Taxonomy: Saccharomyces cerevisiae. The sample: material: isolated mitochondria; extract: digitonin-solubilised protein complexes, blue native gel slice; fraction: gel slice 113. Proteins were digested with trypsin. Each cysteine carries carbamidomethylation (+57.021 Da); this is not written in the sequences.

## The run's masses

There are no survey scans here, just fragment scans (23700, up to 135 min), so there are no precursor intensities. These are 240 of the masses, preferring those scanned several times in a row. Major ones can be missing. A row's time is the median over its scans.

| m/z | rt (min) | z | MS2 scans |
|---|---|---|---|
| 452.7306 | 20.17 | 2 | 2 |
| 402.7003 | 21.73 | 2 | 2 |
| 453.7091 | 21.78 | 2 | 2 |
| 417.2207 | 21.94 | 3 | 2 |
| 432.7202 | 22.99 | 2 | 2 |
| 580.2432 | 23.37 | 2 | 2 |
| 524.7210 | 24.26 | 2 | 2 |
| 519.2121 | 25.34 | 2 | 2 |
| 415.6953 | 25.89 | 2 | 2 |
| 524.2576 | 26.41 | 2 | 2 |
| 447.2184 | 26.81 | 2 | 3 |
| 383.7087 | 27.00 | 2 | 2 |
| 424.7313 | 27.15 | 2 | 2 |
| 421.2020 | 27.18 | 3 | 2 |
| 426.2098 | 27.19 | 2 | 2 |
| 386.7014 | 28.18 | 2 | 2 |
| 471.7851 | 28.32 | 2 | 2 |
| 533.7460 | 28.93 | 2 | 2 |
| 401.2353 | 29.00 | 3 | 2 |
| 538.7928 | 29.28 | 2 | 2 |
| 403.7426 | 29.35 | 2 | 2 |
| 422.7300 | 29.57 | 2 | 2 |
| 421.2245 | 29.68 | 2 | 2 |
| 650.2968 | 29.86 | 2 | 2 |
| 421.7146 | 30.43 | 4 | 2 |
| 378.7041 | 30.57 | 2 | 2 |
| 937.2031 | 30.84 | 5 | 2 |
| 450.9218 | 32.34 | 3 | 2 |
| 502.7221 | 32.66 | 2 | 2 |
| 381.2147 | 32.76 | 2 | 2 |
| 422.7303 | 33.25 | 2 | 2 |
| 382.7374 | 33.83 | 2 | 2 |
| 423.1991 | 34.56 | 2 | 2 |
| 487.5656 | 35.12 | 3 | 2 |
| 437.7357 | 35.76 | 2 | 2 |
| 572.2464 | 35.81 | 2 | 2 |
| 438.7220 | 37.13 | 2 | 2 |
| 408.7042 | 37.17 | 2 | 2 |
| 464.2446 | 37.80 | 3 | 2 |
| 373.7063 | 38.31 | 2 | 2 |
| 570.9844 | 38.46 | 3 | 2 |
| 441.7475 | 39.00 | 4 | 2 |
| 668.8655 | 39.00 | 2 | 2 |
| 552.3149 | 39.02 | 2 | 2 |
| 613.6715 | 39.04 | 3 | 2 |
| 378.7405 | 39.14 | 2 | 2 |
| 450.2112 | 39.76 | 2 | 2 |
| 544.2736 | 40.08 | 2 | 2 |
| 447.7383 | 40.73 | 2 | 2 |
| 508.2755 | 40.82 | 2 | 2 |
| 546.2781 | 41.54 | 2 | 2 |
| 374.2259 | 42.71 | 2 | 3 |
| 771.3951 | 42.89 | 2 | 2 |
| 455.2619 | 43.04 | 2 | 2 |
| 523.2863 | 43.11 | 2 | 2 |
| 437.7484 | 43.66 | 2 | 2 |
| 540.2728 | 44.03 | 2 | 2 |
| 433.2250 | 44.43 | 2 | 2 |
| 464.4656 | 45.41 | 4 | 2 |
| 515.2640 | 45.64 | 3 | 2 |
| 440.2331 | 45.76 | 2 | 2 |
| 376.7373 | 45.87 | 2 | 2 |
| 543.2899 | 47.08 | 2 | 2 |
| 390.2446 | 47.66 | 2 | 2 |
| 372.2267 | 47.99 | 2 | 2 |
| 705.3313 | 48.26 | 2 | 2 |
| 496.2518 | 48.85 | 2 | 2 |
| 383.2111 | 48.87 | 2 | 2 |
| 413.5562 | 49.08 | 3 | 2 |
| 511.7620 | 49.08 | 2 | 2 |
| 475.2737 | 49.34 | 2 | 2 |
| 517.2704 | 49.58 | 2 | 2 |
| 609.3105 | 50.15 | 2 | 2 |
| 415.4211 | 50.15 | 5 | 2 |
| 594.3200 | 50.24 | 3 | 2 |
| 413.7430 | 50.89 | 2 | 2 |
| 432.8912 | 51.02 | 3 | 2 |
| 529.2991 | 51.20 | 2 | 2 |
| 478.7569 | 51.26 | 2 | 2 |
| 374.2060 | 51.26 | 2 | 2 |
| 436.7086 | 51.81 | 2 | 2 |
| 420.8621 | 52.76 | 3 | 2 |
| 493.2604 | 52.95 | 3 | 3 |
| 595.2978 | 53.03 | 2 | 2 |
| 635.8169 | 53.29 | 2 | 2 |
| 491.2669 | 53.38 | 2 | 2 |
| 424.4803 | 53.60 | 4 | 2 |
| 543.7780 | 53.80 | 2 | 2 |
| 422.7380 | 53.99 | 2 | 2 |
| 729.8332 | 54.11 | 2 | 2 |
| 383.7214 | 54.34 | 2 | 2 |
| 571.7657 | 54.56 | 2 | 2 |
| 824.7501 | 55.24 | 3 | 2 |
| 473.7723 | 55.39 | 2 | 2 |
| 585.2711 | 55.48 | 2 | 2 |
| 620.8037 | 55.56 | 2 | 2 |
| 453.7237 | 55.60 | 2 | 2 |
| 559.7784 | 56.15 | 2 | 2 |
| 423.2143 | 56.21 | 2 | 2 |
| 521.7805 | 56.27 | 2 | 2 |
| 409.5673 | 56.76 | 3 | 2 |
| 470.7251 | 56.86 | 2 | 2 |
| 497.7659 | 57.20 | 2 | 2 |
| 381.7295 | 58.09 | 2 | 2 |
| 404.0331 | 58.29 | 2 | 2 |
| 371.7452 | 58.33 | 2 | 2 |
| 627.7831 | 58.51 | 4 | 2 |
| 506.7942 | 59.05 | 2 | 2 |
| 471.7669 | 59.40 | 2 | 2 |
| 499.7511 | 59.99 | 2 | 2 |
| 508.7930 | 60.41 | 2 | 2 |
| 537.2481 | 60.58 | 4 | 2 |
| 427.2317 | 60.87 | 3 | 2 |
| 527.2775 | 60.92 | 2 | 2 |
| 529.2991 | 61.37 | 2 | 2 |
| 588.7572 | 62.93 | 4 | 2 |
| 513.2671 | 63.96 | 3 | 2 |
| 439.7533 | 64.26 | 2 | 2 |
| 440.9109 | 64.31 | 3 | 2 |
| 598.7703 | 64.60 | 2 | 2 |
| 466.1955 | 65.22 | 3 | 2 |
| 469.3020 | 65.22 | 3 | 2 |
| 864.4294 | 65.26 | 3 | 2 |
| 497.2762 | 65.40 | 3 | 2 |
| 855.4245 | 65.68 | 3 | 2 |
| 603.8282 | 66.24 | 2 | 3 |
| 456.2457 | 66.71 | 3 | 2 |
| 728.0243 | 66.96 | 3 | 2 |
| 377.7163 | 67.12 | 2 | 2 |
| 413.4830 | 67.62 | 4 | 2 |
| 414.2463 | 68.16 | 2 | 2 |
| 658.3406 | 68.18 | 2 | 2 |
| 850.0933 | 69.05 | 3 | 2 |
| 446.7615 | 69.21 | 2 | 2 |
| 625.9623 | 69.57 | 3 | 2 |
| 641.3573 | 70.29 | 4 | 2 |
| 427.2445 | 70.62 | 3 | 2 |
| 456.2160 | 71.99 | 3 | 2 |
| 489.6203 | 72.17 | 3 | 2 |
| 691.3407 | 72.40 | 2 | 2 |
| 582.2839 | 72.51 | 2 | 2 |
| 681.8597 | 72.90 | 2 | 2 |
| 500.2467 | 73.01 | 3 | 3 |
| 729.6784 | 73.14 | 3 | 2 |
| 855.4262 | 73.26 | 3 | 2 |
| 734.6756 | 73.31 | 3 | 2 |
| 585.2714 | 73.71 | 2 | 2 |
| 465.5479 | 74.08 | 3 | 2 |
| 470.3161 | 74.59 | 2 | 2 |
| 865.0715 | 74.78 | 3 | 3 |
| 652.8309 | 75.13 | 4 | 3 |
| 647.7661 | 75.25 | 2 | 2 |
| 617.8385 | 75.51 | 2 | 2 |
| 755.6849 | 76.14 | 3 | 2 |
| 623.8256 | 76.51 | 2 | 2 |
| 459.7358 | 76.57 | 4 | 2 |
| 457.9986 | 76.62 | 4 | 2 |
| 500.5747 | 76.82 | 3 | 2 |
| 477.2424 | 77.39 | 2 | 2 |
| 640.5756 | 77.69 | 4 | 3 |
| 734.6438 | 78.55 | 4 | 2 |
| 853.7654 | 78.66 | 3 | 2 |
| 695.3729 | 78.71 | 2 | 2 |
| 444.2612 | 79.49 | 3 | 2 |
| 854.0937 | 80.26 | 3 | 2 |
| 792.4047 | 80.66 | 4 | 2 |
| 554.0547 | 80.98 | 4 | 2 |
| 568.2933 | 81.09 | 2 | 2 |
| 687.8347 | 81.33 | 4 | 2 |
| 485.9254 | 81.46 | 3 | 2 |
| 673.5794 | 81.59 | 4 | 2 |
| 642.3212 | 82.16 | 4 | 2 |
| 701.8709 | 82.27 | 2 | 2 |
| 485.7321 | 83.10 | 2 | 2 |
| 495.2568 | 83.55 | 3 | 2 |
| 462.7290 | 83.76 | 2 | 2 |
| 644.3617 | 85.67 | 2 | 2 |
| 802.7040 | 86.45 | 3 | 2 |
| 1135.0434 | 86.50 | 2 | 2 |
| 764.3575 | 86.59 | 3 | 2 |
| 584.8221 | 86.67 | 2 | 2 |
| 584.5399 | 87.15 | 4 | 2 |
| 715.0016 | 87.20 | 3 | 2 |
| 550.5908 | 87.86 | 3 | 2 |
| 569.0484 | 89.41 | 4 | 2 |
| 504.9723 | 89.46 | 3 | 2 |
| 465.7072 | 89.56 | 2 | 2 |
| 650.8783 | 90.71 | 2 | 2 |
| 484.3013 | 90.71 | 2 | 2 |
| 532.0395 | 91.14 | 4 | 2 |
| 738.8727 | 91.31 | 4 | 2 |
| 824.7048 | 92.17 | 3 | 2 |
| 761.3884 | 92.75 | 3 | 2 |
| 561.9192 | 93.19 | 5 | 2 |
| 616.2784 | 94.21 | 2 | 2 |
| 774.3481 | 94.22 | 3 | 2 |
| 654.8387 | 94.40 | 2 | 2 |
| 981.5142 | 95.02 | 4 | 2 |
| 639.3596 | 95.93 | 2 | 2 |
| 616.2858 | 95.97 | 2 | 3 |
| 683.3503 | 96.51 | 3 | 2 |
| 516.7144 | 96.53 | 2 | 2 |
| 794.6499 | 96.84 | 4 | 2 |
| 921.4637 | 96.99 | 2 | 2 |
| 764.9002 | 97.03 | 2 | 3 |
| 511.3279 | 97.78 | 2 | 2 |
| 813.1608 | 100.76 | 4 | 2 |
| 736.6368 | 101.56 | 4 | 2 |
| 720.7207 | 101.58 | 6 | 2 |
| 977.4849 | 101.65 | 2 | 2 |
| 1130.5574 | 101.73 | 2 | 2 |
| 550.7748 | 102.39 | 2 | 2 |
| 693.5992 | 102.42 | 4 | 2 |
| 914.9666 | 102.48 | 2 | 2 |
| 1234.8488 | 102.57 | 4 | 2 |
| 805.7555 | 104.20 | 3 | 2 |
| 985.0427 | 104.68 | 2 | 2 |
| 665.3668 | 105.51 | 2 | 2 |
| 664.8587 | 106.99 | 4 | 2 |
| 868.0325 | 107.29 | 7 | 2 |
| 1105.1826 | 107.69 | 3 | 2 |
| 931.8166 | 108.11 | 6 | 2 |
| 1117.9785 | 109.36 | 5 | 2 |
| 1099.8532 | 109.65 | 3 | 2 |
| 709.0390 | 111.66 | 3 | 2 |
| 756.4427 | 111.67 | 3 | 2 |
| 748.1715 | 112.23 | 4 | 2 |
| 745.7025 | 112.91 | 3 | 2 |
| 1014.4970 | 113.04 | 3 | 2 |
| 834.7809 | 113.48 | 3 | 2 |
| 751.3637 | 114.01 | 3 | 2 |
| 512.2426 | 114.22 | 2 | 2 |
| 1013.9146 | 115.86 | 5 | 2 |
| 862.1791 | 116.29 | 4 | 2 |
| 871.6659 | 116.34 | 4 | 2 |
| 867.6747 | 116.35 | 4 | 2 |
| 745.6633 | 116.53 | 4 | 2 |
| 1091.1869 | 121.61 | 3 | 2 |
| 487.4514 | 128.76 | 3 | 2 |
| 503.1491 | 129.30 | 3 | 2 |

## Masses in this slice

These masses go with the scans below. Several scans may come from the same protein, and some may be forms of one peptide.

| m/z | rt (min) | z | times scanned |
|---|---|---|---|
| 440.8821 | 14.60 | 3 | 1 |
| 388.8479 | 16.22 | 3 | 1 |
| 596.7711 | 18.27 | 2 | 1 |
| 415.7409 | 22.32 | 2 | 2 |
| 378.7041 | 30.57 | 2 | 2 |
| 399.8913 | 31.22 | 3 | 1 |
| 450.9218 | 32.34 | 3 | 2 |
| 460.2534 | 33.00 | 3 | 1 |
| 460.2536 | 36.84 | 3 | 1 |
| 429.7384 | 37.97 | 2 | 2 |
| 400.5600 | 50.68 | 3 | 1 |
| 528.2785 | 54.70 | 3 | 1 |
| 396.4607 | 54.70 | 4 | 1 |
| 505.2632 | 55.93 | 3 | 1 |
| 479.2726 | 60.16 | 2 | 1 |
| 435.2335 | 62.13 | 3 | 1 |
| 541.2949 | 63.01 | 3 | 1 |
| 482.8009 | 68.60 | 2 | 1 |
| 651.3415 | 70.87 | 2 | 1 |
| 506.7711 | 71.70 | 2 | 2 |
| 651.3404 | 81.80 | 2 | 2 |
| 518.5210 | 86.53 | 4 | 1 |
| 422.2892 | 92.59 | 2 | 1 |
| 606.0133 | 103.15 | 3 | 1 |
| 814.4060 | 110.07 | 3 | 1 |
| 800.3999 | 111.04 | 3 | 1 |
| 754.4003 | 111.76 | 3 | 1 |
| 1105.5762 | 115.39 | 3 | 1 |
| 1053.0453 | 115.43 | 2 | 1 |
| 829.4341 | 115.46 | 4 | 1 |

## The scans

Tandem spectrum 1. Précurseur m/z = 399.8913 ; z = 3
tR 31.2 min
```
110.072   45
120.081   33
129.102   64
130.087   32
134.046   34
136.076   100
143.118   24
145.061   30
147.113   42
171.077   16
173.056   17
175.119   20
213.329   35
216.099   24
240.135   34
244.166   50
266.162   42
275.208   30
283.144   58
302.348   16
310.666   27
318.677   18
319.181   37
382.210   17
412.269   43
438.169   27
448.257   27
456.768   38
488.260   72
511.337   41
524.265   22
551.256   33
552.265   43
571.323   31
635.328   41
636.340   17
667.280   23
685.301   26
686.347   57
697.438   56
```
Possible sequences:
1. DGLTNSVVHKK - 0.99
Assigned peaks:
```
110.072   45 = immonium H
120.081   33 = none
129.102   64 = y1-H2O
130.087   32 = y1-NH3
134.046   34 = none
136.076   100 = none
143.118   24 = none
145.061   30 = a2
147.113   42 = y1
171.077   16 = none
173.056   17 = b2
175.119   20 = none
213.329   35 = none
216.099   24 = none
240.135   34 = none
244.166   50 = none
266.162   42 = none
275.208   30 = y2
283.144   58 = none
302.348   16 = none
310.666   27 = none
318.677   18 = none
319.181   37 = none
382.210   17 = none
412.269   43 = y3
438.169   27 = none
448.257   27 = y8-NH3^2
456.768   38 = y8^2
488.260   72 = none
511.337   41 = y4
524.265   22 = none
551.256   33 = none
552.265   43 = none
571.323   31 = none
635.328   41 = none
636.340   17 = none
667.280   23 = none
685.301   26 = none
686.347   57 = none
697.438   56 = y6
```

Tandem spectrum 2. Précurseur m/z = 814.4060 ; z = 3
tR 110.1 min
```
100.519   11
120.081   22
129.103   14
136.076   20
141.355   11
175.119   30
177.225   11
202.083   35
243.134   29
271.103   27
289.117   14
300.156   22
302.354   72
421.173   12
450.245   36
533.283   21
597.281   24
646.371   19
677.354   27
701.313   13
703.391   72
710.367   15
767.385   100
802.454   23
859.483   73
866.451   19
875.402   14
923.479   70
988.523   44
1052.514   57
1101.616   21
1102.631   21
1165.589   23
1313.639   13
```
Possible sequences:
1. NSSITCACLLGVIEGVGLM[Oxidation]FQR - 0.99
Assigned peaks:
```
100.519   11 = none
120.081   22 = immonium F
129.103   14 = none
136.076   20 = none
141.355   11 = none
175.119   30 = y1
177.225   11 = none
202.083   35 = b2
243.134   29 = int. IE
271.103   27 = b3-H2O
289.117   14 = b3
300.156   22 = int. IEG
302.354   72 = none
421.173   12 = none
450.245   36 = y3
533.283   21 = y4-CH4SO
597.281   24 = y4
646.371   19 = none
677.354   27 = none
701.313   13 = none
703.391   72 = y6-CH4SO
710.367   15 = y5
767.385   100 = y6
802.454   23 = y7-CH4SO
859.483   73 = y8-CH4SO
866.451   19 = y7
875.402   14 = none
923.479   70 = y8
988.523   44 = y9-CH4SO
1052.514   57 = y9
1101.616   21 = none
1102.631   21 = none
1165.589   23 = y10
1313.639   13 = none
```

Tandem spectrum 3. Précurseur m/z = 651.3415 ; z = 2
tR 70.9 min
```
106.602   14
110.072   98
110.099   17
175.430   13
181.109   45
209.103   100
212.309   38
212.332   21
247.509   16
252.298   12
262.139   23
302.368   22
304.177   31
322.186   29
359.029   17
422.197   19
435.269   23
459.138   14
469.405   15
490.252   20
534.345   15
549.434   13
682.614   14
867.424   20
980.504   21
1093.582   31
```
Possible sequences:
1. HALIVYDDLS[Formyl]K - 0.90
Assigned peaks:
```
106.602   14 = none
110.072   98 = immonium H
110.099   17 = none
175.430   13 = none
181.109   45 = a2
209.103   100 = b2
212.309   38 = none
212.332   21 = none
247.509   16 = none
252.298   12 = none
262.139   23 = y2
302.368   22 = none
304.177   31 = b3-H2O
322.186   29 = b3
359.029   17 = none
422.197   19 = none
435.269   23 = b4
459.138   14 = none
469.405   15 = none
490.252   20 = y4
534.345   15 = b5
549.434   13 = none
682.614   14 = none
867.424   20 = y7
980.504   21 = y8
1093.582   31 = y9
```

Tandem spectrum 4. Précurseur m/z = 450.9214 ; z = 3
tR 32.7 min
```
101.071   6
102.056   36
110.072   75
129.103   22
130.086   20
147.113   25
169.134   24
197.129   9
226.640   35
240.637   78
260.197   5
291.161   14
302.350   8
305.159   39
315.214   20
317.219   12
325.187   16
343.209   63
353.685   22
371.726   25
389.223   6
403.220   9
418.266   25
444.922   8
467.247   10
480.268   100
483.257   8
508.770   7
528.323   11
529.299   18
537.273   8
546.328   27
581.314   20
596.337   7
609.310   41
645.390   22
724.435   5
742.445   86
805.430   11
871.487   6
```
Possible sequences:
1. RSVHEPVQTGLK - 0.99
Assigned peaks:
```
101.071   6 = immonium Q
102.056   36 = immonium E
110.072   75 = immonium H
129.103   22 = y1-H2O
130.086   20 = y1-NH3
147.113   25 = y1
169.134   24 = int. PV-CO
197.129   9 = int. PV
226.640   35 = none
240.637   78 = b4^2
260.197   5 = y2
291.161   14 = none
302.350   8 = none
305.159   39 = b5^2
315.214   20 = a3
317.219   12 = y3
325.187   16 = int. PVQ
343.209   63 = b3
353.685   22 = b6^2
371.726   25 = y7^2
389.223   6 = none
403.220   9 = b7^2
418.266   25 = y4
444.922   8 = parent-H2O^3
467.247   10 = b8^2
480.268   100 = b4
483.257   8 = int. PVQTG
508.770   7 = b9-H2O^2
528.323   11 = none
529.299   18 = y5-NH3
537.273   8 = b10-H2O^2
546.328   27 = y5
581.314   20 = a5
596.337   7 = int. PVQTGL
609.310   41 = b5
645.390   22 = y6
724.435   5 = y7-H2O
742.445   86 = y7
805.430   11 = b7
871.487   6 = y8
```

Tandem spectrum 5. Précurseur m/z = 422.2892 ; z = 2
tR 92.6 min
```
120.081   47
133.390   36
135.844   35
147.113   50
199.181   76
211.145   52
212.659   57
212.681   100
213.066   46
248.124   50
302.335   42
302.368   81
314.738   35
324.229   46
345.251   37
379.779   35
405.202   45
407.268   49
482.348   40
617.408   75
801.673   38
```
Possible sequences:
1. IIPILFK - 0.35
Assigned peaks:
```
120.081   47 = immonium F
133.390   36 = none
135.844   35 = none
147.113   50 = y1
199.181   76 = a2
211.145   52 = none
212.659   57 = none
212.681   100 = none
213.066   46 = none
248.124   50 = none
302.335   42 = none
302.368   81 = none
314.738   35 = none
324.229   46 = b3
345.251   37 = none
379.779   35 = none
405.202   45 = none
407.268   49 = y3
482.348   40 = none
617.408   75 = y5
801.673   38 = none
```

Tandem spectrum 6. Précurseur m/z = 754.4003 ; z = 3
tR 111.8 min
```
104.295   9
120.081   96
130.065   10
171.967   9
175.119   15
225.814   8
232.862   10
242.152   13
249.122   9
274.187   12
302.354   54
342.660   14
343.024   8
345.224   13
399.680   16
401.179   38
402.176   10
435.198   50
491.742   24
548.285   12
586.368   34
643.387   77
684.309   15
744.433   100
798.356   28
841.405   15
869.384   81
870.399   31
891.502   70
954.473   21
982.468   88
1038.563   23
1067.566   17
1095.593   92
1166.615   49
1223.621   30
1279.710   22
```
Possible sequences:
1. REDPWNAIIAGFFTGGALAVR - 0.99
Assigned peaks:
```
104.295   9 = none
120.081   96 = immonium F
130.065   10 = none
171.967   9 = none
175.119   15 = y1
225.814   8 = none
232.862   10 = none
242.152   13 = int. IAG
249.122   9 = int. FT
274.187   12 = y2
302.354   54 = none
342.660   14 = b5^2
343.024   8 = none
345.224   13 = y3
399.680   16 = b6^2
401.179   38 = b3
402.176   10 = none
435.198   50 = b7^2
491.742   24 = b8^2
548.285   12 = b9^2
586.368   34 = y6
643.387   77 = y7
684.309   15 = b5
744.433   100 = y8
798.356   28 = b6
841.405   15 = none
869.384   81 = b7
870.399   31 = none
891.502   70 = y9
954.473   21 = a8
982.468   88 = b8
1038.563   23 = y10
1067.566   17 = none
1095.593   92 = y11
1166.615   49 = b10
1223.621   30 = b11
1279.710   22 = y13
```

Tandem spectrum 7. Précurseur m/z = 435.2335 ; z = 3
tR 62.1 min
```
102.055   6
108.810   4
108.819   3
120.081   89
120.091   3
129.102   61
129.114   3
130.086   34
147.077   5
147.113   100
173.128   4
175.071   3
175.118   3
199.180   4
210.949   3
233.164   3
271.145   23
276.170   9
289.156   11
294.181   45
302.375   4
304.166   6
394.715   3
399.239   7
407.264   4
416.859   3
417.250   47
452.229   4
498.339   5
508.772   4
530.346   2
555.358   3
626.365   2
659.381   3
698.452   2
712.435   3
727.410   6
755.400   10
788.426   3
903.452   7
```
Possible sequences:
1. SSLIDEELKNR - 0.99
Assigned peaks:
```
102.055   6 = immonium E
108.810   4 = none
108.819   3 = none
120.081   89 = none
120.091   3 = none
129.102   61 = none
129.114   3 = immonium R
130.086   34 = none
147.077   5 = a2
147.113   100 = none
173.128   4 = none
175.071   3 = b2
175.118   3 = y1
199.180   4 = none
210.949   3 = none
233.164   3 = none
271.145   23 = none
276.170   9 = none
289.156   11 = none
294.181   45 = none
302.375   4 = none
304.166   6 = none
394.715   3 = y6^2
399.239   7 = none
407.264   4 = none
416.859   3 = none
417.250   47 = y3
452.229   4 = y7^2
498.339   5 = none
508.772   4 = y8^2
530.346   2 = y4
555.358   3 = none
626.365   2 = none
659.381   3 = y5
698.452   2 = none
712.435   3 = none
727.410   6 = none
755.400   10 = none
788.426   3 = y6
903.452   7 = y7
```

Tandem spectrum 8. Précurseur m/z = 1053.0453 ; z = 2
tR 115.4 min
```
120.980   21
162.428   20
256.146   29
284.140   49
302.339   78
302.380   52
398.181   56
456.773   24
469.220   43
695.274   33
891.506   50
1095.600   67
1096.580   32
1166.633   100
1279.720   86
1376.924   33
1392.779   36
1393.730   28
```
Compared with scan 6, this peptide measures about 156.10 Da lighter. Shared peaks include that scan's y9, y11 and y13.
Possible sequences:
1. EDPWNAIIAGFFTGGALAVR - 0.90
Assigned peaks:
```
120.980   21 = none
162.428   20 = none
256.146   29 = int. PW-CO
284.140   49 = int. PW
302.339   78 = none
302.380   52 = none
398.181   56 = int. PWN
456.773   24 = none
469.220   43 = int. PWNA
695.274   33 = b6-H2O
891.506   50 = y9
1095.600   67 = y11
1096.580   32 = none
1166.633   100 = y12
1279.720   86 = y13
1376.924   33 = none
1392.779   36 = none
1393.730   28 = none
```

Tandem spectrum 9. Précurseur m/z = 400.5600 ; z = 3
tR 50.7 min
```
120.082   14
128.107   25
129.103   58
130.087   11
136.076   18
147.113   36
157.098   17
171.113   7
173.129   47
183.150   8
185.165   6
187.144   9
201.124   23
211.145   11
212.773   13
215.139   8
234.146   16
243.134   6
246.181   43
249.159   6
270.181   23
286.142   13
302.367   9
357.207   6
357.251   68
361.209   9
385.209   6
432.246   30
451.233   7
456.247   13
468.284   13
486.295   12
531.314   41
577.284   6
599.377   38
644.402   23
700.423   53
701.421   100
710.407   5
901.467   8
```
Possible sequences:
1. LGKPNLDIDSK - 0.85
Assigned peaks:
```
120.082   14 = none
128.107   25 = none
129.103   58 = y1-H2O
130.087   11 = y1-NH3
136.076   18 = none
147.113   36 = y1
157.098   17 = none
171.113   7 = b2
173.129   47 = none
183.150   8 = none
185.165   6 = none
187.144   9 = none
201.124   23 = none
211.145   11 = none
212.773   13 = none
215.139   8 = none
234.146   16 = y2
243.134   6 = none
246.181   43 = none
249.159   6 = none
270.181   23 = none
286.142   13 = none
302.367   9 = none
357.207   6 = none
357.251   68 = none
361.209   9 = none
385.209   6 = none
432.246   30 = none
451.233   7 = y8^2
456.247   13 = none
468.284   13 = none
486.295   12 = none
531.314   41 = none
577.284   6 = y5
599.377   38 = none
644.402   23 = none
700.423   53 = none
701.421   100 = none
710.407   5 = none
901.467   8 = y8
```
Further peaks fit a co-eluting peptide: VTIEPIK (2+, m/z 400.25): b2 201.124, y3 357.251, y4 486.295, y5 599.377, y6 700.423

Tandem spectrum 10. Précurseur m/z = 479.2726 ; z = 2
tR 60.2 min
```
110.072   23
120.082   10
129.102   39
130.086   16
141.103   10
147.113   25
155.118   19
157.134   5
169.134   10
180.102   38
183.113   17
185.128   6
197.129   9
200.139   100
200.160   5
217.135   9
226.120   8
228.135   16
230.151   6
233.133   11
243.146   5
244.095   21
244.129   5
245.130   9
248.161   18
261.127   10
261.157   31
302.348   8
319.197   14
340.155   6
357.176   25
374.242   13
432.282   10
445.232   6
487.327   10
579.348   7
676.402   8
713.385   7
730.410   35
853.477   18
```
Possible sequences:
1. QVENLLNK - 0.99
Assigned peaks:
```
110.072   23 = none
120.082   10 = none
129.102   39 = y1-H2O
130.086   16 = y1-NH3
141.103   10 = none
147.113   25 = y1
155.118   19 = none
157.134   5 = none
169.134   10 = none
180.102   38 = none
183.113   17 = none
185.128   6 = none
197.129   9 = none
200.139   100 = a2
200.160   5 = none
217.135   9 = none
226.120   8 = none
228.135   16 = b2
230.151   6 = none
233.133   11 = none
243.146   5 = y2-H2O
244.095   21 = int. EN
244.129   5 = y2-NH3
245.130   9 = none
248.161   18 = none
261.127   10 = none
261.157   31 = y2
302.348   8 = none
319.197   14 = none
340.155   6 = b3-NH3
357.176   25 = b3
374.242   13 = y3
432.282   10 = none
445.232   6 = none
487.327   10 = y4
579.348   7 = none
676.402   8 = none
713.385   7 = y6-NH3
730.410   35 = y6
853.477   18 = none
```

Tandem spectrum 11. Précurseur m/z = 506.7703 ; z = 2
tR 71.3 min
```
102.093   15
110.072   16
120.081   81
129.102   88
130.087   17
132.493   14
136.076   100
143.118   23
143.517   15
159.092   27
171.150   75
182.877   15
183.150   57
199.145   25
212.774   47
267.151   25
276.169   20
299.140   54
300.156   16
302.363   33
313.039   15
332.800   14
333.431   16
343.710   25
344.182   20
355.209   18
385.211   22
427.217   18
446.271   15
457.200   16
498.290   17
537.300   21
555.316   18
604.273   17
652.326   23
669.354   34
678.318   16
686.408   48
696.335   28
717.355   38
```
Possible sequences:
1. VVDALGNPID - 0.99
Assigned peaks:
```
102.093   15 = none
110.072   16 = none
120.081   81 = none
129.102   88 = none
130.087   17 = none
132.493   14 = none
136.076   100 = none
143.118   23 = none
143.517   15 = none
159.092   27 = none
171.150   75 = a2
182.877   15 = none
183.150   57 = none
199.145   25 = b2
212.774   47 = none
267.151   25 = none
276.169   20 = none
299.140   54 = none
300.156   16 = int. DAL
302.363   33 = none
313.039   15 = none
332.800   14 = none
333.431   16 = none
343.710   25 = none
344.182   20 = y3
355.209   18 = none
385.211   22 = b4
427.217   18 = none
446.271   15 = none
457.200   16 = none
498.290   17 = b5
537.300   21 = b6-H2O
555.316   18 = b6
604.273   17 = none
652.326   23 = b7-NH3
669.354   34 = b7
678.318   16 = none
686.408   48 = none
696.335   28 = none
717.355   38 = none
```

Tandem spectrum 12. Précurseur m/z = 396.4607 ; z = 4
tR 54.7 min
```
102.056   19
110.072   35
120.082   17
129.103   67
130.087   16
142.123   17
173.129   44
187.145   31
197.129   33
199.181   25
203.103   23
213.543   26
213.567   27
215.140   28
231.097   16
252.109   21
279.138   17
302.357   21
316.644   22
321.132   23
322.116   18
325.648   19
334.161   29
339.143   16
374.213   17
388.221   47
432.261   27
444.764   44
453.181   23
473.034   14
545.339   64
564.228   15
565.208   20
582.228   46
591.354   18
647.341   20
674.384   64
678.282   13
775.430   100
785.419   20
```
Possible sequences:
1. SNHNELLTEIREK - 0.99
Assigned peaks:
```
102.056   19 = immonium E
110.072   35 = immonium H
120.082   17 = none
129.103   67 = y1-H2O
130.087   16 = y1-NH3
142.123   17 = none
173.129   44 = none
187.145   31 = int. LT-CO
197.129   33 = int. LT-H2O
199.181   25 = none
203.103   23 = int. TE-CO
213.543   26 = none
213.567   27 = none
215.140   28 = int. LT
231.097   16 = int. TE
252.109   21 = int. NH
279.138   17 = none
302.357   21 = none
316.644   22 = none
321.132   23 = b3-H2O
322.116   18 = b3-NH3
325.648   19 = none
334.161   29 = none
339.143   16 = b3
374.213   17 = none
388.221   47 = y6^2
432.261   27 = y3
444.764   44 = y7^2
453.181   23 = b4
473.034   14 = none
545.339   64 = y4
564.228   15 = none
565.208   20 = b5-NH3
582.228   46 = b5
591.354   18 = none
647.341   20 = none
674.384   64 = y5
678.282   13 = b6-NH3
775.430   100 = y6
785.419   20 = none
```

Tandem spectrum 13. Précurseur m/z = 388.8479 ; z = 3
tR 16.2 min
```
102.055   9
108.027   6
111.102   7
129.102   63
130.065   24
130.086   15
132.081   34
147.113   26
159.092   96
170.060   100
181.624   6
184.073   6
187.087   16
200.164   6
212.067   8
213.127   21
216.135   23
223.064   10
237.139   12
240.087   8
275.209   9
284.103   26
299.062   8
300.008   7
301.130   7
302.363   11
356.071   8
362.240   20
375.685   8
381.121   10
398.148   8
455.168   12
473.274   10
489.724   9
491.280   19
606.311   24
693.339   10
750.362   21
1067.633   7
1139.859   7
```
Possible sequences:
1. WNNGSDESKK - 0.99
Assigned peaks:
```
102.055   9 = immonium E
108.027   6 = none
111.102   7 = none
129.102   63 = y1-H2O
130.065   24 = none
130.086   15 = y1-NH3
132.081   34 = none
147.113   26 = y1
159.092   96 = immonium W
170.060   100 = none
181.624   6 = y3^2
184.073   6 = none
187.087   16 = none
200.164   6 = none
212.067   8 = none
213.127   21 = none
216.135   23 = int. SK
223.064   10 = none
237.139   12 = y4-H2O^2
240.087   8 = none
275.209   9 = y2
284.103   26 = b2-NH3
299.062   8 = none
300.008   7 = none
301.130   7 = b2
302.363   11 = none
356.071   8 = none
362.240   20 = y3
375.685   8 = y7^2
381.121   10 = none
398.148   8 = b3-NH3
455.168   12 = b4-NH3
473.274   10 = y4-H2O
489.724   9 = y9^2
491.280   19 = y4
606.311   24 = y5
693.339   10 = y6
750.362   21 = y7
1067.633   7 = none
1139.859   7 = none
```

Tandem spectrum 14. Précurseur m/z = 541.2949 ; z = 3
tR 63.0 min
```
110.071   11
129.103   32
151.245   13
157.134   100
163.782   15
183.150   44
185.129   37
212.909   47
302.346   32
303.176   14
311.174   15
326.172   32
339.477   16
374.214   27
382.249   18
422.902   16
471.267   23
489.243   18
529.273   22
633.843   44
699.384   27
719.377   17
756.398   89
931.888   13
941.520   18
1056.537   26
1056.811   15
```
Possible sequences:
1. ALGNPIDGKGPIDAAGR - 0.99
Assigned peaks:
```
110.071   11 = none
129.103   32 = none
151.245   13 = none
157.134   100 = a2
163.782   15 = none
183.150   44 = none
185.129   37 = b2
212.909   47 = none
302.346   32 = none
303.176   14 = y3
311.174   15 = none
326.172   32 = int. PID
339.477   16 = none
374.214   27 = y4
382.249   18 = none
422.902   16 = none
471.267   23 = y10^2
489.243   18 = y5
529.273   22 = none
633.843   44 = y13^2
699.384   27 = y7
719.377   17 = y15^2
756.398   89 = y8
931.888   13 = none
941.520   18 = y10
1056.537   26 = y11
1056.811   15 = none
```

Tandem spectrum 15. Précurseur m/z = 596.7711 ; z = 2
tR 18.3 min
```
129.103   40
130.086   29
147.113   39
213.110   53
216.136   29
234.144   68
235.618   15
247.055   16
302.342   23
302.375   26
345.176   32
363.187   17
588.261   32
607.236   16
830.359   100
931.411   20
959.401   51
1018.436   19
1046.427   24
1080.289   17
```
Possible sequences:
1. RWNNGSDESK - 0.90
Assigned peaks:
```
129.103   40 = y1-H2O
130.086   29 = y1-NH3
147.113   39 = y1
213.110   53 = none
216.136   29 = y2-H2O
234.144   68 = y2
235.618   15 = none
247.055   16 = none
302.342   23 = none
302.375   26 = none
345.176   32 = y3-H2O
363.187   17 = y3
588.261   32 = parent-NH3^2
607.236   16 = none
830.359   100 = b7
931.411   20 = none
959.401   51 = b8
1018.436   19 = y9-H2O
1046.427   24 = b9
1080.289   17 = none
```

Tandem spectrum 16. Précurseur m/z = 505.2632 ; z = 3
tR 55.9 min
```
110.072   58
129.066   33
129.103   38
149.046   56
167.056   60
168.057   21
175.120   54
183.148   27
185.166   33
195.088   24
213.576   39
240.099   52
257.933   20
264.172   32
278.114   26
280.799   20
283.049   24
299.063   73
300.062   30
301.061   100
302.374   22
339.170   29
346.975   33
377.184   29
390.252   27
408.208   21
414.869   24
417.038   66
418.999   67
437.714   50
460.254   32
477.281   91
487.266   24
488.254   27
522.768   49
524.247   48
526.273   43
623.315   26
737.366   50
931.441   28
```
Possible sequences:
1. EQVIIGHNVAYDR - 0.99
Assigned peaks:
```
110.072   58 = immonium H
129.066   33 = none
129.103   38 = none
149.046   56 = none
167.056   60 = none
168.057   21 = none
175.120   54 = y1
183.148   27 = none
185.166   33 = none
195.088   24 = none
213.576   39 = none
240.099   52 = b2-H2O
257.933   20 = none
264.172   32 = none
278.114   26 = none
280.799   20 = none
283.049   24 = none
299.063   73 = none
300.062   30 = none
301.061   100 = none
302.374   22 = none
339.170   29 = b3-H2O
346.975   33 = none
377.184   29 = none
390.252   27 = none
408.208   21 = none
414.869   24 = none
417.038   66 = none
418.999   67 = none
437.714   50 = y7^2
460.254   32 = none
477.281   91 = none
487.266   24 = b9-NH3^2
488.254   27 = none
522.768   49 = y9^2
524.247   48 = y4
526.273   43 = none
623.315   26 = y5
737.366   50 = y6
931.441   28 = y8
```

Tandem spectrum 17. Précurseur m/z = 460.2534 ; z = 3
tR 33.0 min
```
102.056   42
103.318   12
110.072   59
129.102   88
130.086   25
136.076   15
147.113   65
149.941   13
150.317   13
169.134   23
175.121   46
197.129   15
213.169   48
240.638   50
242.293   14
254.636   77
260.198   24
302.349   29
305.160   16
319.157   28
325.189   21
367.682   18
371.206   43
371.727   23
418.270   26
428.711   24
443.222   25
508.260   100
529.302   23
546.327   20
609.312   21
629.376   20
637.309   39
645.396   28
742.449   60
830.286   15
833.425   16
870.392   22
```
Relative to scan 4, this peptide measures about 28.00 Da heavier. The peaks in common include scan 4's y1, y2, y4, y5, y6, y7 and y7^2. Shifted by that mass, divided by the ion's charge: scan 4's b3 to 371.206, b4 to 508.260, b4^2 to 254.636, b5 to 637.309, b5^2 to 319.157.
Possible sequences:
1. [Formyl]-RSVHEPVQTGLK - 0.80
2. RS[Formyl]VHEPVQTGLK - 0.05
Assigned peaks for the leading candidate:
```
102.056   42 = immonium E
103.318   12 = none
110.072   59 = immonium H
129.102   88 = y1-H2O
130.086   25 = y1-NH3
136.076   15 = none
147.113   65 = y1
149.941   13 = none
150.317   13 = none
169.134   23 = int. PV-CO
175.121   46 = none
197.129   15 = int. PV
213.169   48 = none
240.638   50 = none
242.293   14 = none
254.636   77 = b4^2
260.198   24 = y2
302.349   29 = none
305.160   16 = none
319.157   28 = b5^2
325.189   21 = int. PVQ
367.682   18 = b6^2
371.206   43 = b3
371.727   23 = y7^2
418.270   26 = y4
428.711   24 = none
443.222   25 = none
508.260   100 = b4
529.302   23 = y5-NH3
546.327   20 = y5
609.312   21 = a5
629.376   20 = none
637.309   39 = b5
645.396   28 = y6
742.449   60 = y7
830.286   15 = none
833.425   16 = b7
870.392   22 = none
```

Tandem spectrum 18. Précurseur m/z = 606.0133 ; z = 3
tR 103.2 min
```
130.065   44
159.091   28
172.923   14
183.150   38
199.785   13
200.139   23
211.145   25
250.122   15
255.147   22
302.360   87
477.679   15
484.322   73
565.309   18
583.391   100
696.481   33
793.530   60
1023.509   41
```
Possible sequences:
1. NLSHLASWNPLVVLPR - 0.90
Assigned peaks:
```
130.065   44 = none
159.091   28 = immonium W
172.923   14 = none
183.150   38 = int. PL-CO
199.785   13 = none
200.139   23 = a2
211.145   25 = int. PL
250.122   15 = none
255.147   22 = y2-NH3
302.360   87 = none
477.679   15 = none
484.322   73 = y4
565.309   18 = b5
583.391   100 = y5
696.481   33 = y6
793.530   60 = y7
1023.509   41 = b9
```

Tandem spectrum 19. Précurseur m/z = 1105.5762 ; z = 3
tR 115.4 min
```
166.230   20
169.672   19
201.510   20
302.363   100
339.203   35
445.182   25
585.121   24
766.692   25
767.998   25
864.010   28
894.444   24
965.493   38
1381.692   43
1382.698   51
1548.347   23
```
Possible sequences:
1. YSIIVAATASEAAPLQYLAPFTAASIGEWFR - 0.60
Assigned peaks:
```
166.230   20 = none
169.672   19 = none
201.510   20 = none
302.363   100 = none
339.203   35 = int. PLQ
445.182   25 = none
585.121   24 = none
766.692   25 = none
767.998   25 = none
864.010   28 = none
894.444   24 = y7
965.493   38 = y8
1381.692   43 = y12
1382.698   51 = y12 isotope
1548.347   23 = none
```

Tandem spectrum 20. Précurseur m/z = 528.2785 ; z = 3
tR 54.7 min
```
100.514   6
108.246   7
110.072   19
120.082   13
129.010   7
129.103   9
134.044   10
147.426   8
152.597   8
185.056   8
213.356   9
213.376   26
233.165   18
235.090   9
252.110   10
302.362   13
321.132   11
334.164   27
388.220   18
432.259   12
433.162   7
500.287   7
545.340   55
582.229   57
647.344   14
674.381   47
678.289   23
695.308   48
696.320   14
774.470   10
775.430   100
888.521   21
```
Same neutral mass as scan 12, at another charge and at about the same time. The peaks in common include scan 12's b5, y3, y4, y5, y6 and y6^2.
Possible sequences:
1. SNHNELLTEIREK - 0.99
Assigned peaks:
```
100.514   6 = none
108.246   7 = none
110.072   19 = immonium H
120.082   13 = none
129.010   7 = none
129.103   9 = y1-H2O
134.044   10 = none
147.426   8 = none
152.597   8 = none
185.056   8 = b2-NH3
213.356   9 = none
213.376   26 = none
233.165   18 = none
235.090   9 = none
252.110   10 = int. NH
302.362   13 = none
321.132   11 = b3-H2O
334.164   27 = none
388.220   18 = y6^2
432.259   12 = y3
433.162   7 = none
500.287   7 = int. TEIR
545.340   55 = y4
582.229   57 = b5
647.344   14 = none
674.381   47 = y5
678.289   23 = b6-NH3
695.308   48 = b6
696.320   14 = none
774.470   10 = none
775.430   100 = y6
888.521   21 = y7
```

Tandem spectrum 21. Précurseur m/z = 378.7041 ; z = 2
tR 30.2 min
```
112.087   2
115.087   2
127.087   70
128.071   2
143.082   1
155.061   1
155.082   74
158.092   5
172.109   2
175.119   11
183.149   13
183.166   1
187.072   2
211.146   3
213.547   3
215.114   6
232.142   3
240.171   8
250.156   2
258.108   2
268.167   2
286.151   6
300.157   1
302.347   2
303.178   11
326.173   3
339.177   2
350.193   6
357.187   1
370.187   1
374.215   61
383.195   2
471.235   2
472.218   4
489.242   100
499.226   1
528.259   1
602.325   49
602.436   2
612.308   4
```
Relative to scan 14, the neutral mass is about 865.47 Da lighter. Recurring here: that scan's y3, y4 and y5.
Possible sequences:
1. GPIDAAGR - 0.99
Assigned peaks:
```
112.087   2 = immonium R-NH3
115.087   2 = int. AA-CO
127.087   70 = a2
128.071   2 = none
143.082   1 = int. AA
155.061   1 = none
155.082   74 = b2
158.092   5 = y1-NH3
172.109   2 = none
175.119   11 = y1
183.149   13 = int. PI-CO
183.166   1 = none
187.072   2 = int. DA
211.146   3 = int. PI
213.547   3 = none
215.114   6 = y2-NH3
232.142   3 = y2
240.171   8 = a3
250.156   2 = b3-H2O
258.108   2 = int. DAA
268.167   2 = b3
286.151   6 = y3-NH3
300.157   1 = int. IDA
302.347   2 = none
303.178   11 = y3
326.173   3 = int. PID
339.177   2 = none
350.193   6 = y7^2
357.187   1 = y4-NH3
370.187   1 = parent-NH3^2
374.215   61 = y4
383.195   2 = b4
471.235   2 = y5-H2O
472.218   4 = y5-NH3
489.242   100 = y5
499.226   1 = none
528.259   1 = none
602.325   49 = y6
602.436   2 = none
612.308   4 = none
```

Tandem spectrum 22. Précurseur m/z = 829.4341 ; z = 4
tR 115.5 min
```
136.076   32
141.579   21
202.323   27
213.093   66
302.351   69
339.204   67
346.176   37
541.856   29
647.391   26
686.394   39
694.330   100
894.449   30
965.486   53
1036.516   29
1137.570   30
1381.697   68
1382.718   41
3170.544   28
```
Possible sequences:
1. YSIIVAATASEAAPLQYLAPFTAASIGEWFR - 0.60
Assigned peaks:
```
136.076   32 = immonium Y
141.579   21 = none
202.323   27 = none
213.093   66 = none
302.351   69 = none
339.204   67 = int. PLQ
346.176   37 = b3-H2O
541.856   29 = none
647.391   26 = none
686.394   39 = none
694.330   100 = y5
894.449   30 = y7
965.486   53 = y8
1036.516   29 = y9
1137.570   30 = y10
1381.697   68 = y12
1382.718   41 = none
3170.544   28 = none
```

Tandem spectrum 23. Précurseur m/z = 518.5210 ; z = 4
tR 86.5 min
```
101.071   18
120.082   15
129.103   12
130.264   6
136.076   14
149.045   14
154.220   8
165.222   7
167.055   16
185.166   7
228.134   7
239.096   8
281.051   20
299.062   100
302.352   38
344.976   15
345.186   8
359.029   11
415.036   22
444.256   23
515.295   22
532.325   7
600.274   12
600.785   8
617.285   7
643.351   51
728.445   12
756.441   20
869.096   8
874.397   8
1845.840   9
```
Possible sequences:
1. RSTVAQLVQTLEQHDAM[Oxidation]K - 0.90
Assigned peaks:
```
101.071   18 = immonium Q
120.082   15 = none
129.103   12 = y1-H2O
130.264   6 = none
136.076   14 = none
149.045   14 = none
154.220   8 = none
165.222   7 = none
167.055   16 = none
185.166   7 = none
228.134   7 = none
239.096   8 = none
281.051   20 = none
299.062   100 = none
302.352   38 = none
344.976   15 = none
345.186   8 = b3
359.029   11 = none
415.036   22 = none
444.256   23 = b4
515.295   22 = b5
532.325   7 = none
600.274   12 = y10-NH3^2
600.785   8 = none
617.285   7 = none
643.351   51 = b6
728.445   12 = a7
756.441   20 = b7
869.096   8 = none
874.397   8 = none
1845.840   9 = none
```

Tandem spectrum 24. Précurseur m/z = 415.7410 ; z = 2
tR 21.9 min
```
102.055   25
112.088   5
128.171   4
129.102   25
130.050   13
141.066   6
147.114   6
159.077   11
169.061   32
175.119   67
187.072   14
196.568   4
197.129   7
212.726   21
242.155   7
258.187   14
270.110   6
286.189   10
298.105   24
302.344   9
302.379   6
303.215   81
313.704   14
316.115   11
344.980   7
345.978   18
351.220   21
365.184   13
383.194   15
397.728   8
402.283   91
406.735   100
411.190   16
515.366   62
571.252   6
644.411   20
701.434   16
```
Possible sequences:
1. EGELVKR - 0.99
Assigned peaks:
```
102.055   25 = a1
112.088   5 = immonium R-NH3
128.171   4 = none
129.102   25 = none
130.050   13 = none
141.066   6 = none
147.114   6 = none
159.077   11 = a2
169.061   32 = b2-H2O
175.119   67 = y1
187.072   14 = b2
196.568   4 = none
197.129   7 = none
212.726   21 = none
242.155   7 = none
258.187   14 = y4^2
270.110   6 = none
286.189   10 = y2-NH3
298.105   24 = b3-H2O
302.344   9 = none
302.379   6 = none
303.215   81 = y2
313.704   14 = y5-H2O^2
316.115   11 = b3
344.980   7 = none
345.978   18 = none
351.220   21 = y6^2
365.184   13 = none
383.194   15 = none
397.728   8 = none
402.283   91 = y3
406.735   100 = parent-H2O^2
411.190   16 = b4-H2O
515.366   62 = y4
571.252   6 = none
644.411   20 = y5
701.434   16 = y6
```

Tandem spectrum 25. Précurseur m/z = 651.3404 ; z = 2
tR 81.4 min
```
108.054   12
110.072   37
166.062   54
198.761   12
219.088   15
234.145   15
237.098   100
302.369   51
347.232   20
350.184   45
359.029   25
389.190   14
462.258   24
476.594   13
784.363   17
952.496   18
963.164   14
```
Possible sequences:
1. [Formyl]-HALIVYDDLSK - 0.90
Assigned peaks:
```
108.054   12 = none
110.072   37 = immonium H
166.062   54 = b1
198.761   12 = none
219.088   15 = b2-H2O
234.145   15 = y2
237.098   100 = b2
302.369   51 = none
347.232   20 = y3
350.184   45 = b3
359.029   25 = none
389.190   14 = none
462.258   24 = y4
476.594   13 = none
784.363   17 = none
952.496   18 = y8
963.164   14 = none
```

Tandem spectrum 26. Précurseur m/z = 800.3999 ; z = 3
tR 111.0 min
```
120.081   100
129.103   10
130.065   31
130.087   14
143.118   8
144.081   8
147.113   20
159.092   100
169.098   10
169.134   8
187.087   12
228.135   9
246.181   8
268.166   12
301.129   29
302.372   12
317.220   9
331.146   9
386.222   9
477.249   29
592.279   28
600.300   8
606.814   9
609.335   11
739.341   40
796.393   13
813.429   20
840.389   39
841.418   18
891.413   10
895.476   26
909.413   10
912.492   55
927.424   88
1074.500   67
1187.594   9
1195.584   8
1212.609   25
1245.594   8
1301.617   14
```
Possible sequences:
1. APVLGGNFGVWGGLFSTFDCAVK - 0.99
Assigned peaks:
```
120.081   100 = immonium F
129.103   10 = y1-H2O
130.065   31 = none
130.087   14 = y1-NH3
143.118   8 = none
144.081   8 = none
147.113   20 = y1
159.092   100 = immonium W
169.098   10 = b2
169.134   8 = none
187.087   12 = none
228.135   9 = int. LGG
246.181   8 = y2
268.166   12 = b3
301.129   29 = int. WGG
302.372   12 = none
317.220   9 = y3
331.146   9 = int. CAV
386.222   9 = none
477.249   29 = y4
592.279   28 = y5
600.300   8 = none
606.814   9 = none
609.335   11 = b7
739.341   40 = y6
796.393   13 = b9-NH3
813.429   20 = b9
840.389   39 = y7
841.418   18 = none
891.413   10 = none
895.476   26 = b10-NH3
909.413   10 = y8-H2O
912.492   55 = b10
927.424   88 = y8
1074.500   67 = y9
1187.594   9 = y10
1195.584   8 = b13-NH3
1212.609   25 = b13
1245.594   8 = none
1301.617   14 = y12
```

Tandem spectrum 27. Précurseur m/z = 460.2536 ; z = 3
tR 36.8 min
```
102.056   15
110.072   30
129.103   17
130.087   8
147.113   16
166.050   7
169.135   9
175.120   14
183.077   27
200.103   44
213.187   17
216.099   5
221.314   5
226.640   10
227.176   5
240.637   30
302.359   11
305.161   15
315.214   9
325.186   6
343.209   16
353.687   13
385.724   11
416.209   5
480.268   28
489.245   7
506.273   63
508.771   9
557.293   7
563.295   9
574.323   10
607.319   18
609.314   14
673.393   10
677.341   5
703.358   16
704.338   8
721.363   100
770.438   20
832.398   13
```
Compared with scan 4, this peptide measures about 28.00 Da heavier. Shared peaks include that scan's b3, b4, b4^2, b5, b5^2, b6^2 and y1. Shifted by that mass, divided by the ion's charge: scan 4's y5 to 574.323, y6 to 673.393, y7 to 770.438, y7^2 to 385.724.
Possible sequences:
1. RSVHEPVQT[Formyl]GLK - 0.85
Assigned peaks:
```
102.056   15 = immonium E
110.072   30 = immonium H
129.103   17 = y1-H2O
130.087   8 = y1-NH3
147.113   16 = y1
166.050   7 = none
169.135   9 = none
175.120   14 = none
183.077   27 = none
200.103   44 = none
213.187   17 = none
216.099   5 = none
221.314   5 = none
226.640   10 = none
227.176   5 = none
240.637   30 = b4^2
302.359   11 = none
305.161   15 = b5^2
315.214   9 = a3
325.186   6 = int. PVQ
343.209   16 = b3
353.687   13 = b6^2
385.724   11 = y7^2
416.209   5 = none
480.268   28 = b4
489.245   7 = none
506.273   63 = none
508.771   9 = none
557.293   7 = y5-NH3
563.295   9 = none
574.323   10 = y5
607.319   18 = none
609.314   14 = b5
673.393   10 = y6
677.341   5 = none
703.358   16 = none
704.338   8 = none
721.363   100 = none
770.438   20 = y7
832.398   13 = none
```

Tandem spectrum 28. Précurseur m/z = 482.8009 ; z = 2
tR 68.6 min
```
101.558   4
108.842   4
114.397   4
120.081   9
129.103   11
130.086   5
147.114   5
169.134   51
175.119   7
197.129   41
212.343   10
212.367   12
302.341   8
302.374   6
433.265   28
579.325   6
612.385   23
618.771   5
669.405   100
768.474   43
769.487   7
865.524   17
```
Possible sequences:
1. VPVGPGLLGR - 0.99
Assigned peaks:
```
101.558   4 = none
108.842   4 = none
114.397   4 = none
120.081   9 = none
129.103   11 = none
130.086   5 = none
147.114   5 = none
169.134   51 = a2
175.119   7 = y1
197.129   41 = b2
212.343   10 = none
212.367   12 = none
302.341   8 = none
302.374   6 = none
433.265   28 = y9^2
579.325   6 = none
612.385   23 = y6
618.771   5 = none
669.405   100 = y7
768.474   43 = y8
769.487   7 = none
865.524   17 = y9
```

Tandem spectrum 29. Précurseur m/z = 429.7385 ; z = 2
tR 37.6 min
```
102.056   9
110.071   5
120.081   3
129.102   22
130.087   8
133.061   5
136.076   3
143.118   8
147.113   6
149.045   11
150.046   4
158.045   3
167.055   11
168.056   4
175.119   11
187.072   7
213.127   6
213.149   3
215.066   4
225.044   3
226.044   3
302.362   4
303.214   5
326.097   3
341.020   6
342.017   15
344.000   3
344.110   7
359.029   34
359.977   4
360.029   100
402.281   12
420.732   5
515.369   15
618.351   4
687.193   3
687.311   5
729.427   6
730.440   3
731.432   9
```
Possible sequences:
1. [Formyl]-EGELVKR - 0.35
Assigned peaks:
```
102.056   9 = immonium E
110.071   5 = none
120.081   3 = none
129.102   22 = none
130.087   8 = none
133.061   5 = none
136.076   3 = none
143.118   8 = none
147.113   6 = none
149.045   11 = none
150.046   4 = none
158.045   3 = b1
167.055   11 = none
168.056   4 = none
175.119   11 = y1
187.072   7 = a2
213.127   6 = none
213.149   3 = none
215.066   4 = b2
225.044   3 = none
226.044   3 = none
302.362   4 = none
303.214   5 = y2
326.097   3 = b3-H2O
341.020   6 = none
342.017   15 = none
344.000   3 = none
344.110   7 = b3
359.029   34 = none
359.977   4 = none
360.029   100 = none
402.281   12 = y3
420.732   5 = parent-H2O^2
515.369   15 = y4
618.351   4 = none
687.193   3 = none
687.311   5 = none
729.427   6 = none
730.440   3 = none
731.432   9 = none
```

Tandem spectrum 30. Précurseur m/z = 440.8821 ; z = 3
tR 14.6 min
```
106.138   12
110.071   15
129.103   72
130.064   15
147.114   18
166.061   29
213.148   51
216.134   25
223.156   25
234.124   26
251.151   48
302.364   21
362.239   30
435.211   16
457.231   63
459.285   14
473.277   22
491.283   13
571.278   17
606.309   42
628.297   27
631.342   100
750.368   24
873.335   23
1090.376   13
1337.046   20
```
Compared with scan 15, this peptide measures about 128.10 Da heavier. The peaks in common include that scan's y1. Shifted by that mass: that scan's y2 to 362.239 (y3 here), y3 to 491.283 (y4 here).
Possible sequences:
1. RWNNGSDESKK - 0.99
Assigned peaks:
```
106.138   12 = none
110.071   15 = none
129.103   72 = y1-H2O
130.064   15 = none
147.114   18 = y1
166.061   29 = none
213.148   51 = none
216.134   25 = none
223.156   25 = none
234.124   26 = none
251.151   48 = none
302.364   21 = none
362.239   30 = y3
435.211   16 = parent-NH3^3
457.231   63 = b3
459.285   14 = none
473.277   22 = y4-H2O
491.283   13 = y4
571.278   17 = b4
606.309   42 = y5
628.297   27 = b5
631.342   100 = none
750.368   24 = y7
873.335   23 = none
1090.376   13 = none
1337.046   20 = none
```

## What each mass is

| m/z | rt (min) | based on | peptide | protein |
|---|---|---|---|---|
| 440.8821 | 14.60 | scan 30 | RWNNGSDESKK | ATP1 |
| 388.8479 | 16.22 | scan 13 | WNNGSDESKK | ATP1 |
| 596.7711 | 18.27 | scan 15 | RWNNGSDESK | ATP1 |
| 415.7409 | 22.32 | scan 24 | EGELVKR | ATP1 |
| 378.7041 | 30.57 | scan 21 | GPIDAAGR | ATP1 |
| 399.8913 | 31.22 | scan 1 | DGLTNSVVHKK | YKL100C |
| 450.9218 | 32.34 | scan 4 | RSVHEPVQTGLK | ATP1 |
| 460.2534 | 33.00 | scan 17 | [Formyl]-RSVHEPVQTGLK (site uncertain) | ATP1 |
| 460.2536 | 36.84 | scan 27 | RSVHEPVQT[Formyl]GLK | ATP1 |
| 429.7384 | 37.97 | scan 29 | [Formyl]-EGELVKR (only a guess) | ATP1, if the peptide is right |
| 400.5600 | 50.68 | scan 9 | LGKPNLDIDSK | MIP1 |
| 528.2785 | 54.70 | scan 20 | SNHNELLTEIREK | ATP1 |
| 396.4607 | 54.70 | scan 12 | SNHNELLTEIREK | ATP1 |
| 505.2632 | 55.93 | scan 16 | EQVIIGHNVAYDR | MIP1 |
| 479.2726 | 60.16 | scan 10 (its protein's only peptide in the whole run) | QVENLLNK | MSF1 (rests on one peptide) |
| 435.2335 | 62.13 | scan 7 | SSLIDEELKNR | MDJ2 |
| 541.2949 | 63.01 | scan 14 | ALGNPIDGKGPIDAAGR | ATP1 |
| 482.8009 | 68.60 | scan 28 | VPVGPGLLGR | ATP1 |
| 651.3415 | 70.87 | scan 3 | HALIVYDDLS[Formyl]K | ATP1 |
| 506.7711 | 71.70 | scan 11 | VVDALGNPID | ATP1 |
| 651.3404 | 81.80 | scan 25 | [Formyl]-HALIVYDDLSK | ATP1 |
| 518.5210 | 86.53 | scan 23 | RSTVAQLVQTLEQHDAM[Oxidation]K | ATP1 |
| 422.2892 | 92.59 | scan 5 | IIPILFK (only a guess) | MIP1, if the peptide is right |
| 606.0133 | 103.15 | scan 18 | NLSHLASWNPLVVLPR | YKL100C |
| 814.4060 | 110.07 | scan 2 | NSSITCACLLGVIEGVGLM[Oxidation]FQR | TIM17 |
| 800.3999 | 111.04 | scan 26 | APVLGGNFGVWGGLFSTFDCAVK | TIM17 |
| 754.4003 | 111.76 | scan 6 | REDPWNAIIAGFFTGGALAVR | TIM17 |
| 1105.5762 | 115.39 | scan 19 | YSIIVAATASEAAPLQYLAPFTAASIGEWFR (uncertain) | ATP1, if the peptide is right |
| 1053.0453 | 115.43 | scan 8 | EDPWNAIIAGFFTGGALAVR | TIM17 |
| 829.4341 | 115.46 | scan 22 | YSIIVAATASEAAPLQYLAPFTAASIGEWFR (uncertain) | ATP1, if the peptide is right |

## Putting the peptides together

- Scans 1 and 18: 2 peptides of Probable intramembrane protease YKL100C (YKL100C, P34248). These scans cover residues 217-232 and 258-268 of its 587 residues.
- Scans 2, 6, 8 and 26: 4 peptides of Mitochondrial import inner membrane translocase subunit TIM17 (TIM17, P39515). These scans cover residues 58-80, 85-105 and 113-134 of its 158 residues.
- Scans 3, 4, 11, 12, 13, 14, 15, 17, 20, 21, 23, 24, 25, 27, 28 and 30: 12 peptides of ATP synthase subunit alpha, mitochondrial (ATP1, P07251). These scans cover residues 121-127, 134-163, 177-188, 225-235, 247-264, 300-310 and 511-523 of its 545 residues. Scans 19, 22 and 29 may belong here too.
- Scans 9 and 16: 2 peptides of DNA polymerase gamma (MIP1, P15801). These scans cover residues 219-231 and 982-992 of its 1254 residues. Scan 5 may belong here too.